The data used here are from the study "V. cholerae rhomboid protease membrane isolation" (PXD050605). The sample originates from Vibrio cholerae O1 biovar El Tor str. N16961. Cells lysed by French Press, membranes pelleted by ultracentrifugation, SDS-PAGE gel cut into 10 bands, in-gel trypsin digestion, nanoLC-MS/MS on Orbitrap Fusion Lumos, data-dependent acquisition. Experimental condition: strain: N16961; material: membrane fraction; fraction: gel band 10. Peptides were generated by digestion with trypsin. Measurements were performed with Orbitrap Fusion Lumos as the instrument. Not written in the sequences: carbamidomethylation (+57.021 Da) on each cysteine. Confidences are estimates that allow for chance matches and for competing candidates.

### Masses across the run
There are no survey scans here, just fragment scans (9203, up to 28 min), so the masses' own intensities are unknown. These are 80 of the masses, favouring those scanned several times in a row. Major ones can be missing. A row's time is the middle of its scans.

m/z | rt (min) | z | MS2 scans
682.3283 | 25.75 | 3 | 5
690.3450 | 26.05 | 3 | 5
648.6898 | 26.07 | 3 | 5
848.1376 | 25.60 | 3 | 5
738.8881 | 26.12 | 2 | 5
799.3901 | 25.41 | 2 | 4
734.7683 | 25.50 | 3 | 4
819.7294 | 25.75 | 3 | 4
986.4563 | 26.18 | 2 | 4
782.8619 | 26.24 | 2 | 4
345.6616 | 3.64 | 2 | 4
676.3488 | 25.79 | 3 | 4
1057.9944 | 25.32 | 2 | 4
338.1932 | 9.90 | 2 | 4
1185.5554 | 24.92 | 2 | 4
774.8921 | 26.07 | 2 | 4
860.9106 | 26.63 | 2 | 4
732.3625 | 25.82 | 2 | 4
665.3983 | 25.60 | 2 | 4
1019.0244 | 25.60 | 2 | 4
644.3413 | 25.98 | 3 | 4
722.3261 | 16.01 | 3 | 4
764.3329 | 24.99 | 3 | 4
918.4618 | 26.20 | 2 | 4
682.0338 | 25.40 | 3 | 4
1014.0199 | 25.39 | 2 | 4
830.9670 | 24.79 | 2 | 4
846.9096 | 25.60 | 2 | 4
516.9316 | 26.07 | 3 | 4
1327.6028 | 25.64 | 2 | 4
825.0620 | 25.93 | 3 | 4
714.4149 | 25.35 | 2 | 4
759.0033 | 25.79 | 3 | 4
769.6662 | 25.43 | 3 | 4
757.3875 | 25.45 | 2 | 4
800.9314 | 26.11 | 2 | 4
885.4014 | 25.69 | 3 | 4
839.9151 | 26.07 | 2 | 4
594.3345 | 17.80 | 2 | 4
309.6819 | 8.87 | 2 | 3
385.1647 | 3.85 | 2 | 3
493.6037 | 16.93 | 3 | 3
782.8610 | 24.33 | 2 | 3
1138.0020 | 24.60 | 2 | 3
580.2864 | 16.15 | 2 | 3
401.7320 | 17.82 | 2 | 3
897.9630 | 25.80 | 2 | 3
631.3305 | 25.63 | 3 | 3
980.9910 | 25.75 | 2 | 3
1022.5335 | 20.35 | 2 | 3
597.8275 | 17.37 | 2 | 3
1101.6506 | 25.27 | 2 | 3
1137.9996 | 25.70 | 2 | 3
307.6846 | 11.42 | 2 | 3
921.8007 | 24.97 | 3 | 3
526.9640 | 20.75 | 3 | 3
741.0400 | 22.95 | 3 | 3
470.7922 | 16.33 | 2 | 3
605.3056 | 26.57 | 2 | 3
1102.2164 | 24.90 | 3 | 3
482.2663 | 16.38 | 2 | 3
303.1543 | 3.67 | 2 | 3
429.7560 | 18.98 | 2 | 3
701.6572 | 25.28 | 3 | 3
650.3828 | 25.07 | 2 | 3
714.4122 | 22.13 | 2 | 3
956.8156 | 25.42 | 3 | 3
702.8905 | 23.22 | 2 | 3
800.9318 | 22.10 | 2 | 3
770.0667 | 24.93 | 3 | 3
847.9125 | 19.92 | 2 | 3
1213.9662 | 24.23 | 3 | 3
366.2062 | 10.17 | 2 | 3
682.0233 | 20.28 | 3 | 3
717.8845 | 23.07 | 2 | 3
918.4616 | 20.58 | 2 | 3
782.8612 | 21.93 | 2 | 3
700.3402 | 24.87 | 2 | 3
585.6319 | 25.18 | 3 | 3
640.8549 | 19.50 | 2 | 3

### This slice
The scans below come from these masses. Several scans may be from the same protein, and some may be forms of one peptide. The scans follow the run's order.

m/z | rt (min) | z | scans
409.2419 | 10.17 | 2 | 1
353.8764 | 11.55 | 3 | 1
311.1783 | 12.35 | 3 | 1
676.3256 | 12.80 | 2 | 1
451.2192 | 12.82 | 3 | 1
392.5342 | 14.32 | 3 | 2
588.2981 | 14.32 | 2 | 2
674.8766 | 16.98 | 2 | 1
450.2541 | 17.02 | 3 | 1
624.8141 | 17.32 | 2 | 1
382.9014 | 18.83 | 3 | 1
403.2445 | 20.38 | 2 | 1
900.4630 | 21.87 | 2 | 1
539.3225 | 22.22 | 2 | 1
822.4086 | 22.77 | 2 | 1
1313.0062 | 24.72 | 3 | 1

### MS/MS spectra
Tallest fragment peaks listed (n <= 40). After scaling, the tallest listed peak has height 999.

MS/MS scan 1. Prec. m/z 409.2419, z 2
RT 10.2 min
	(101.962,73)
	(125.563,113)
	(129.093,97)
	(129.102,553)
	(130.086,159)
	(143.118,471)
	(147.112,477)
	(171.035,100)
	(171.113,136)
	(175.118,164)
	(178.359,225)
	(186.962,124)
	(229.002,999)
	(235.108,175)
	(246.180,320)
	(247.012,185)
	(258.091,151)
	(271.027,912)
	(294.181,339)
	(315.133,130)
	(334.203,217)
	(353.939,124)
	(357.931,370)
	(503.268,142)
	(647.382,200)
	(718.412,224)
Peak identities:
mz,ion
129.102,y1-H2O
130.086,y1-NH3
143.118,a2
147.112,y1
171.113,b2
246.180,y2
647.382,y6
718.412,y7
Matches:
  VATGDKVK 98%

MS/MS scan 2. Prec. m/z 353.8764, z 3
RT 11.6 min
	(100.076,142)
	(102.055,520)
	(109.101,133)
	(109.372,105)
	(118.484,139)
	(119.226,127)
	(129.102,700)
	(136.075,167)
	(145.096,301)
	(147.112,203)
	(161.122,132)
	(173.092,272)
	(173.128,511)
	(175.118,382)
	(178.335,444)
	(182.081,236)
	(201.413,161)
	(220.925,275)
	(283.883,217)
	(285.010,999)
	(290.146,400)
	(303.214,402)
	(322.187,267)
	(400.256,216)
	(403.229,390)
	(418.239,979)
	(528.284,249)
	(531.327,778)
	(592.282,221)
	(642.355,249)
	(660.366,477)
Peak identities:
mz,ion
102.055,imm E
129.102,y1-H2O
147.112,y1
303.214,y2
400.256,b4
418.239,y3
531.327,y4
642.355,y5-H2O
660.366,y5
Matches:
  KASIEIDRK 99%

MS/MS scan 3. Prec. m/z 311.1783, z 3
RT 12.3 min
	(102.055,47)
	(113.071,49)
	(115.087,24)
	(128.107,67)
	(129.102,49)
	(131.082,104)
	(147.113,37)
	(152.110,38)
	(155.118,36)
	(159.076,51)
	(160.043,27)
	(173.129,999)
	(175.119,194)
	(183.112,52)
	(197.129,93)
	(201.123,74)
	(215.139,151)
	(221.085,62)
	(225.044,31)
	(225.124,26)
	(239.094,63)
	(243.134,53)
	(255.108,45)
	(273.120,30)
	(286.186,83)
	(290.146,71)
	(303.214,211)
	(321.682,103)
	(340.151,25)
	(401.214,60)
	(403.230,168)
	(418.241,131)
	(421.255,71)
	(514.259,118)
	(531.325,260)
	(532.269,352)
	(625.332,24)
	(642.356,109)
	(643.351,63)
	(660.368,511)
Against scan 2, this peptide measures about 128.09 Da lighter. The peaks in common include that scan's y1, y2, y3, y4 and y5.
Peak identities:
mz,ion
102.055,imm E
129.102,y1-H2O
131.082,a2
147.113,y1
152.110,y2^2
159.076,b2
286.186,y2-NH3
303.214,y2
321.682,y5-H2O^2
401.214,y3-NH3
418.241,y3
514.259,internal EIDR
531.325,y4
642.356,y5-H2O
660.368,y5
Matches:
  ASIEIDRK 99%

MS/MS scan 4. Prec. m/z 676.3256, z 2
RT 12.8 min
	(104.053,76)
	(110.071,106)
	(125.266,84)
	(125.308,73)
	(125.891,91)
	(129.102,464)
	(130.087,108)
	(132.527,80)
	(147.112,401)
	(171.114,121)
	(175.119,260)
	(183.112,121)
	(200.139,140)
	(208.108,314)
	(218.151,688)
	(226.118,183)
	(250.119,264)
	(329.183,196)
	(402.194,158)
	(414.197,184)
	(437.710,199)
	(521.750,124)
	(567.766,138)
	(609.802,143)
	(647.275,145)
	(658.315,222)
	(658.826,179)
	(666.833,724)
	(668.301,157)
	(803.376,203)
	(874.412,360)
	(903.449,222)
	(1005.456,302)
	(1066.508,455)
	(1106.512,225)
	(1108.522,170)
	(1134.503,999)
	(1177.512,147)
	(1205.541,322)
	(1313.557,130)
Peak identities:
mz,ion
104.053,imm M
129.102,y1-H2O
130.087,y1-NH3
147.112,y1
200.139,y2-H2O
218.151,y2
329.183,y3-H2O
402.194,b6^2
437.710,b7^2
803.376,b6
874.412,b7
1005.456,b8
1134.503,b9
1205.541,b10
Matches:
  FRQEQNAMEAK 99%

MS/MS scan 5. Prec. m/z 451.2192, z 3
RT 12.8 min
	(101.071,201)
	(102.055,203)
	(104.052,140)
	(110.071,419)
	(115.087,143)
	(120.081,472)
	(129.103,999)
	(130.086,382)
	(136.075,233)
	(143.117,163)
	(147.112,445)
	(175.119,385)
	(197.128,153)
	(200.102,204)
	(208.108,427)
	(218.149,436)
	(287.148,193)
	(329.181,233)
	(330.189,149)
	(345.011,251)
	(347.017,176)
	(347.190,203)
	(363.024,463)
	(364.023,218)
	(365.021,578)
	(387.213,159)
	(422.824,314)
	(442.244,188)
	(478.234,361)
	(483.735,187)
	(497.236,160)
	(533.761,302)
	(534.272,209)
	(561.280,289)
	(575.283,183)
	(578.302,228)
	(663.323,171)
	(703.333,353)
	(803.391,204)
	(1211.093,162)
The same neutral mass as scan 4, at another charge and at about the same time. Recurring here: that scan's b6, y1 and y2.
Peak identities:
mz,ion
101.071,imm Q
102.055,imm E
104.052,imm M
120.081,imm F
129.103,y1-H2O
130.086,y1-NH3
147.112,y1
208.108,b3-NH3^2
218.149,y2
287.148,b2-NH3
329.181,y3-H2O
347.190,y3
478.234,y4
561.280,b4
663.323,y6
803.391,b6
Matches:
  FRQEQNAMEAK 99%

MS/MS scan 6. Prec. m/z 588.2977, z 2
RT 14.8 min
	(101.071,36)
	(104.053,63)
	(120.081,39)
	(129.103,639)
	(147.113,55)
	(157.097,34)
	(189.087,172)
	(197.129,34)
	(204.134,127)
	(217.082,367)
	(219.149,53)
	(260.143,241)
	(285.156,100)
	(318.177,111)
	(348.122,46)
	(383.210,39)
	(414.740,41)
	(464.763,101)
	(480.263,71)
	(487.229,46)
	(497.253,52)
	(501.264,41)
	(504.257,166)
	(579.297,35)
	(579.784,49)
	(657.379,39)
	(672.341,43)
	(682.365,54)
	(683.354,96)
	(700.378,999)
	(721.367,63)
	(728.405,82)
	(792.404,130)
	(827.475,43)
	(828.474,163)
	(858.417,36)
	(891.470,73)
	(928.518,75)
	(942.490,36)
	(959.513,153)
Peak identities:
mz,ion
104.053,imm M
129.103,y1-H2O
147.113,y1
189.087,a2
197.129,internal PV
204.134,y2
217.082,b2
260.143,internal MK
318.177,y3
348.122,b3
383.210,internal PVW
414.740,y7^2
480.263,y8^2
487.229,y4-NH3
497.253,internal PVWN
504.257,y4
579.297,precursor-H2O^2
579.784,precursor-NH3^2
672.341,b6
683.354,y6-NH3
700.378,y6
828.474,y7
858.417,b7
942.490,y8-NH3
959.513,y8
Matches:
  SEMKPVWNGK 99%
Further peaks fit a co-eluting peptide: GVQVAAM(ox)TNLR, 2+, precursor 588.32. Ions: b2 157.097, b3 285.156, y6 721.367, y7 792.404, y8 891.470

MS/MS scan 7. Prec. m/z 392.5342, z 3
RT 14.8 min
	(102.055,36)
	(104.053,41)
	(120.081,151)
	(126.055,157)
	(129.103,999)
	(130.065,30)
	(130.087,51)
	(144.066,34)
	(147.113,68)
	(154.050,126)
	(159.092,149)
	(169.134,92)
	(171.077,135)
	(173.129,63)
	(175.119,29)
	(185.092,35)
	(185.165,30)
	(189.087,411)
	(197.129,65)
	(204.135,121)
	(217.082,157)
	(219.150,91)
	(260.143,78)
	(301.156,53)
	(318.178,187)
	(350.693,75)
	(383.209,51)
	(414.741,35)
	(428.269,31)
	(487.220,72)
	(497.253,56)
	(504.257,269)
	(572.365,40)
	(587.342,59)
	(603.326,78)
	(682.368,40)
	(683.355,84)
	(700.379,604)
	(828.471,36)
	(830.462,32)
Same neutral mass as scan 6, at another charge and at about the same time. Recurring here: scan 6's b2, y1, y2, y3, y4, y6, y7 and y7^2.
Peak identities:
mz,ion
102.055,imm E
104.053,imm M
129.103,y1-H2O
130.087,y1-NH3
147.113,y1
159.092,imm W
169.134,internal PV-CO
189.087,a2
197.129,internal PV
204.135,y2
217.082,b2
260.143,internal MK
318.178,y3
350.693,y6^2
383.209,internal PVW
414.741,y7^2
497.253,internal PVWN
504.257,y4
603.326,y5
683.355,y6-NH3
700.379,y6
828.471,y7
Matches:
  SEMKPVWNGK 99%

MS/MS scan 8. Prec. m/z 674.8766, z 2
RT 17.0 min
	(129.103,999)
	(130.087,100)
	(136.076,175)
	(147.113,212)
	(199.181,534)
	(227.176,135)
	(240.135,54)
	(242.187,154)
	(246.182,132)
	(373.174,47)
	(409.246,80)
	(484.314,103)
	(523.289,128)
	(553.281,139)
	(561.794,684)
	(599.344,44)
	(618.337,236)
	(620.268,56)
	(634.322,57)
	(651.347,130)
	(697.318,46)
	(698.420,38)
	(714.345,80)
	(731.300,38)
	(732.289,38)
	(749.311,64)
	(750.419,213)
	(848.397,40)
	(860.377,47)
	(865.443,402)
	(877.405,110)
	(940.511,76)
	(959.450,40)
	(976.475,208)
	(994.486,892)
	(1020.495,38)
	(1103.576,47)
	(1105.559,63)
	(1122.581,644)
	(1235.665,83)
Peak identities:
mz,ion
129.103,y1-H2O
130.087,y1-NH3
136.076,imm Y
147.113,y1
199.181,a2
227.176,b2
242.187,internal LK
246.182,y2
373.174,internal KED
409.246,y3
484.314,b4
523.289,y4
553.281,y9-NH3^2
561.794,y9^2
599.344,b5
618.337,y10^2
634.322,y5-NH3
651.347,y5
750.419,y6
865.443,y7
940.511,b8
976.475,y8-H2O
994.486,y8
1103.576,b9
1105.559,y9-NH3
1122.581,y9
1235.665,y10
Matches:
  ILKEDVQNYVK 99%

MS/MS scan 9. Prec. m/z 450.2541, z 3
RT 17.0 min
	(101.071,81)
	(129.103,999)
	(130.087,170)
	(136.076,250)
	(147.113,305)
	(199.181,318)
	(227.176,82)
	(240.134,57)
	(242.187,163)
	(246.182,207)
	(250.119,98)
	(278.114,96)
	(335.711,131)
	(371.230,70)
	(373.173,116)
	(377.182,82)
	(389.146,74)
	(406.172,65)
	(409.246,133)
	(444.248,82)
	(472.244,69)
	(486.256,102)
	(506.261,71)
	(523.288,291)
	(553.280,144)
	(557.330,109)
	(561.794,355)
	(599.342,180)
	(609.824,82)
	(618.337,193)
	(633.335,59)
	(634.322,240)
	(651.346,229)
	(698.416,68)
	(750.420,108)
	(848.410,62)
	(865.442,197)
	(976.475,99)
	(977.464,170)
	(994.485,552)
The same neutral mass as scan 8, in a different charge state and at about the same time. Recurring here: scan 8's y3, y4, y5, y6, y7, y8, y9^2 and y10^2.
Peak identities:
mz,ion
101.071,imm Q
129.103,y1-H2O
130.087,y1-NH3
136.076,imm Y
147.113,y1
199.181,a2
227.176,b2
242.187,internal LK
246.182,y2
250.119,internal NY-CO
278.114,internal NY
371.230,internal LKE
373.173,internal KED
377.182,internal NYV
406.172,internal QNY
409.246,y3
444.248,precursor-H2O^3
472.244,internal KEDV
486.256,internal LKED
506.261,y4-NH3
523.288,y4
553.280,y9-NH3^2
561.794,y9^2
599.342,b5
609.824,y10-NH3^2
618.337,y10^2
634.322,y5-NH3
651.346,y5
698.416,b6
750.420,y6
848.410,y7-NH3
865.442,y7
976.475,y8-H2O
977.464,y8-NH3
994.485,y8
Matches:
  ILKEDVQNYVK 99%

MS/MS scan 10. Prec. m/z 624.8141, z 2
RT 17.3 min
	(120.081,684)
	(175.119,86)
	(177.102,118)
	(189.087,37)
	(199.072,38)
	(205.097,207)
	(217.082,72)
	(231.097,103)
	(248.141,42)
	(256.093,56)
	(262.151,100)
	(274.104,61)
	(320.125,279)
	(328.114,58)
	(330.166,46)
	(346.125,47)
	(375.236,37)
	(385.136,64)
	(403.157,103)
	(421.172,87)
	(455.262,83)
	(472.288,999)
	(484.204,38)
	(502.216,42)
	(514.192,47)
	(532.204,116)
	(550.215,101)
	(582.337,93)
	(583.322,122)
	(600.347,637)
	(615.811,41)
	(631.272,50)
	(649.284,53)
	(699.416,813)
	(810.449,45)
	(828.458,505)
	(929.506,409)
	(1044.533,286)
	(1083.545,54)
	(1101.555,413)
Peak identities:
mz,ion
120.081,imm F
175.119,y1
177.102,a2
189.087,internal DT-CO
199.072,internal DT-H2O
205.097,b2
217.082,internal DT
231.097,internal TE
256.093,internal GDT-H2O
262.151,y2
274.104,internal GDT
320.125,b3
328.114,internal DTE-H2O
330.166,internal TEV
346.125,internal DTE
375.236,y3
403.157,b4-H2O
421.172,b4
455.262,y4-NH3
472.288,y4
532.204,b5-H2O
550.215,b5
582.337,y5-H2O
583.322,y5-NH3
600.347,y5
615.811,precursor-H2O^2
631.272,b6-H2O
649.284,b6
699.416,y6
810.449,y7-H2O
828.458,y7
929.506,y8
1044.533,y9
1083.545,y10-H2O
1101.555,y10
Matches:
  FGDTEVQPLSR 99%

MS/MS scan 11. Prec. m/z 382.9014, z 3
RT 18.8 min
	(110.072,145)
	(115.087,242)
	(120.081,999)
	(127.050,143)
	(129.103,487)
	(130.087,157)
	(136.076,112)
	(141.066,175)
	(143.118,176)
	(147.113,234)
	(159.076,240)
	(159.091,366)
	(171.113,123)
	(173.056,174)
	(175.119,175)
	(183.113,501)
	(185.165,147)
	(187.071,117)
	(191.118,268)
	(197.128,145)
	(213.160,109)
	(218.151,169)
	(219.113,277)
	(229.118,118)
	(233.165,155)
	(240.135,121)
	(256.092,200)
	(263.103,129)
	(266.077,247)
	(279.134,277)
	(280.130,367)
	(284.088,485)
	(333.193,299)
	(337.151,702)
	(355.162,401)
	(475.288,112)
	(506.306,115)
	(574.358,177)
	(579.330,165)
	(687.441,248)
Peak identities:
mz,ion
115.087,a2
120.081,imm F
129.103,y1-H2O
130.087,y1-NH3
147.113,y1
218.151,y2
475.288,y4
574.358,y5
687.441,y6
Matches:
  AAFAVLVEKAK 99%

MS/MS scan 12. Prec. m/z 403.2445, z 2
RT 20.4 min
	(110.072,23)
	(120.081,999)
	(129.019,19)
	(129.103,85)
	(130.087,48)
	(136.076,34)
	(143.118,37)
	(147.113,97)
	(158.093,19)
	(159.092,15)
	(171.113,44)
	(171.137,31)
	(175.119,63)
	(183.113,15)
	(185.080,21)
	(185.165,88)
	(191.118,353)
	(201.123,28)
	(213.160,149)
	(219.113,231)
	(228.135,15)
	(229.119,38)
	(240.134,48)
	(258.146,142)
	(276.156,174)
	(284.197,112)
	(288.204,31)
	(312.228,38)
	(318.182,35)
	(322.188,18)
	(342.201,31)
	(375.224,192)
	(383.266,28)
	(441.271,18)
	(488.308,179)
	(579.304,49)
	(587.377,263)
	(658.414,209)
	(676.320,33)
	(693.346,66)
Peak identities:
mz,ion
120.081,imm F
129.103,y1-H2O
130.087,y1-NH3
143.118,internal AV-CO
147.113,y1
171.113,internal AV
185.165,internal VL-CO
191.118,a2
201.123,internal VE-CO
213.160,internal VL
219.113,b2
229.119,internal VE
258.146,y2-H2O
276.156,y2
284.197,internal AVL
312.228,internal VLV
318.182,b3
342.201,internal LVE
375.224,y3
383.266,internal AVLV
441.271,internal VLVE
488.308,y4
587.377,y5
658.414,y6
Matches:
  FAVLVEK 99%

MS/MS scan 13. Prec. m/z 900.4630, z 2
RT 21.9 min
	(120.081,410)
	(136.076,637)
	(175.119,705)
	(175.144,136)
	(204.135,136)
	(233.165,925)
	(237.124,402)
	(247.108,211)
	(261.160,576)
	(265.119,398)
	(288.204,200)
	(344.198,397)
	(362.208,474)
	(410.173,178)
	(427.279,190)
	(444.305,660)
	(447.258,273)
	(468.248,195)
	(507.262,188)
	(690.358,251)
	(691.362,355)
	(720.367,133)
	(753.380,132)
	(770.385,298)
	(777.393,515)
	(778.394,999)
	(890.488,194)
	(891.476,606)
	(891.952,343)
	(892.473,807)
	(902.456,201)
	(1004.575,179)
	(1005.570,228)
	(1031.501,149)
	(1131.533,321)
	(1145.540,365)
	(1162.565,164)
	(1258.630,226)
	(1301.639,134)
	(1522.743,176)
Peak identities:
mz,ion
120.081,imm F
136.076,imm Y
175.119,y1
233.165,a2
261.160,b2
344.198,b3-H2O
362.208,b3
427.279,y3-NH3
444.305,y3
507.262,b4-H2O
770.385,y12^2
891.952,precursor-NH3^2
902.456,y7-NH3
1031.501,y8-NH3
1145.540,y9-NH3
1162.565,y9
1258.630,y10-NH3
1522.743,y12-NH3
Matches:
  FITYLNECLSDIRR 90%
Further peaks fit a co-eluting peptide: YTYAGIGGTYGEVTYGK, 2+, precursor 900.43. Ions: y2 204.135, b2 265.119, y4 468.248, y7 753.380, y11 1131.533, y13 1301.639

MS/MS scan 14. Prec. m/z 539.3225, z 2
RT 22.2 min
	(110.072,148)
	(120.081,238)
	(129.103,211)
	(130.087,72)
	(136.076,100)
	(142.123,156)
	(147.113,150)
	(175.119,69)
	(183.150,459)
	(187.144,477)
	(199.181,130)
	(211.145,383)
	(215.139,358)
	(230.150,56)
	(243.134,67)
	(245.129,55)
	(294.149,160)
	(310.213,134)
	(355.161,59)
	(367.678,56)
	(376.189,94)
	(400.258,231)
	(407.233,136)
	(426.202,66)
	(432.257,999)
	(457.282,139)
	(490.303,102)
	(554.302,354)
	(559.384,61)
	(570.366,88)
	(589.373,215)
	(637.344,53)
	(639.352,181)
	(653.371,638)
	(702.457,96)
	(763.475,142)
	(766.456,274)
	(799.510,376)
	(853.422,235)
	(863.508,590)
Peak identities:
mz,ion
120.081,imm F
129.103,y1-H2O
130.087,y1-NH3
147.113,y1
183.150,internal PL-CO
187.144,a2
211.145,internal PL
215.139,b2
230.150,y2-CH4SO
294.149,y2
310.213,internal PLV
400.258,y7-CH4SO^2
407.233,y3
432.257,y7^2
457.282,internal PLVF
490.303,y4-CH4SO
554.302,y4
570.366,internal PLVFI
589.373,y5-CH4SO
653.371,y5
702.457,y6-CH4SO
766.456,y6
799.510,y7-CH4SO
863.508,y7
Matches:
  ITPLVFIM(ox)K 99%

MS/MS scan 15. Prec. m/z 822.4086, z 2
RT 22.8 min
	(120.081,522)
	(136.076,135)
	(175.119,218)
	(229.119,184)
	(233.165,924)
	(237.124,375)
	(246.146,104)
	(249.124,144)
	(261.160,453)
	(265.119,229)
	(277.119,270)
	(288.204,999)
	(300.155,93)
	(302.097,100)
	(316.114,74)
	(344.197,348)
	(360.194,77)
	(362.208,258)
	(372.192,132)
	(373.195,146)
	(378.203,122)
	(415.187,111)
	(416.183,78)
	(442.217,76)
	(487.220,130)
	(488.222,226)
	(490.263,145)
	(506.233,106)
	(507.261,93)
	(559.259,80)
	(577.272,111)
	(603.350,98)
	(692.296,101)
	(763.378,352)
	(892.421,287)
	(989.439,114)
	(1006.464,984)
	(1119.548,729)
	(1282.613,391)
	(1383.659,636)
Compared with scan 13, this peptide measures about 156.11 Da lighter. The peaks in common include that scan's b2, b3 and y1. Shifted by that mass: that scan's y3 to 288.204 (y2 here), y9 to 1006.464 (y8 here).
Peak identities:
mz,ion
120.081,imm F
136.076,imm Y
175.119,y1
229.119,internal DI
233.165,a2
237.124,internal TY-CO
261.160,b2
265.119,internal TY
288.204,y2
344.197,b3-H2O
360.194,internal ITY-H2O
362.208,b3
378.203,internal ITY
490.263,y4
507.261,b4-H2O
603.350,y5
763.378,y6
892.421,y7
989.439,y8-NH3
1006.464,y8
1119.548,y9
1282.613,y10
1383.659,y11
Matches:
  FITYLNECLSDIR 99%

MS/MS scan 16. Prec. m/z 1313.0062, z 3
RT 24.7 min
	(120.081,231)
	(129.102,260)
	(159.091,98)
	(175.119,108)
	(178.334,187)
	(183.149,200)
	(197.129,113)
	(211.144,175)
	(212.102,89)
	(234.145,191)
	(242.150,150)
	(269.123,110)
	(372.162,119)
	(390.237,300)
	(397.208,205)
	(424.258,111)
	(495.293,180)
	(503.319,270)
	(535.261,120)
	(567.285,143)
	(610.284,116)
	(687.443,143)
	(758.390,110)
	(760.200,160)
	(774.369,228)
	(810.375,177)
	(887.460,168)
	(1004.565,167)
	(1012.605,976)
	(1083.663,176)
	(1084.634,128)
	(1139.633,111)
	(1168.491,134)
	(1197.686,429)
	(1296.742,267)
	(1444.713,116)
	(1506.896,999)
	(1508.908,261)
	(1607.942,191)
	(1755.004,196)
Peak identities:
mz,ion
120.081,imm F
129.102,y1-H2O
183.149,internal PI-CO
197.129,b2-H2O
211.144,internal PI
234.145,y2
390.237,y4
397.208,internal APEV
424.258,internal PIVN
495.293,internal PIVNA
503.319,y5
687.443,y7
1012.605,y10
1168.491,b11
1197.686,y12
1296.742,y13
1506.896,y15
1607.942,y16
1755.004,y17
Matches:
  LTAADM(ox)QGGCFTISSLGGIGGTAFTPIVNAPEVAILGVSK 90%

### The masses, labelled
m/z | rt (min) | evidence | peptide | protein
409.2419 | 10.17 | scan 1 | VATGDKVK | Acetyltransferase component of pyruvate dehydrogenase complex (Q9KPF5)
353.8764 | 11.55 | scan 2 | KASIEIDRK | rplT
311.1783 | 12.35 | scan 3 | ASIEIDRK | rplT
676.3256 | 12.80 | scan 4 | FRQEQNAMEAK | Acetyltransferase component of pyruvate dehydrogenase complex (Q9KPF5)
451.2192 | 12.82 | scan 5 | FRQEQNAMEAK | Acetyltransferase component of pyruvate dehydrogenase complex (Q9KPF5)
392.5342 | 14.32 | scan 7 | SEMKPVWNGK | Acetyltransferase component of pyruvate dehydrogenase complex (Q9KPF5)
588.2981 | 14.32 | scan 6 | SEMKPVWNGK | Acetyltransferase component of pyruvate dehydrogenase complex (Q9KPF5)
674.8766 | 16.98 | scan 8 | ILKEDVQNYVK | Acetyltransferase component of pyruvate dehydrogenase complex (Q9KPF5)
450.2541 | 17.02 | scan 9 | ILKEDVQNYVK | Acetyltransferase component of pyruvate dehydrogenase complex (Q9KPF5)
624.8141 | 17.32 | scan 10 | FGDTEVQPLSR | Acetyltransferase component of pyruvate dehydrogenase complex (Q9KPF5)
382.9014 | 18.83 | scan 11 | AAFAVLVEKAK | rplT
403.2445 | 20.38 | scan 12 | FAVLVEK | rplT
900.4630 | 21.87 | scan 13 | FITYLNECLSDIRR | Acetyltransferase component of pyruvate dehydrogenase complex (Q9KPF5)
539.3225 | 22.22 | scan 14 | ITPLVFIM(ox)K | Acetyltransferase component of pyruvate dehydrogenase complex (Q9KPF5)
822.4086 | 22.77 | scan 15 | FITYLNECLSDIR | Acetyltransferase component of pyruvate dehydrogenase complex (Q9KPF5)
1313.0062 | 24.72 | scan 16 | LTAADM(ox)QGGCFTISSLGGIGGTAFTPIVNAPEVAILGVSK | Acetyltransferase component of pyruvate dehydrogenase complex (Q9KPF5)

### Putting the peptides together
- Scans 1, 4, 5, 6, 7, 8, 9, 10, 13, 14, 15 and 16: 9 peptides of Acetyltransferase component of pyruvate dehydrogenase complex (VC_2413, Q9KPF5). These scans cover residues 266-273, 356-366, 402-412, 445-455, 462-470, 543-592 and 619-632 of its 635 residues.
- Scans 2, 3, 11 and 12: 4 peptides of Large ribosomal subunit protein bL20 (rplT, P0A479). These scans cover residues 85-93 and 104-114 of its 117 residues.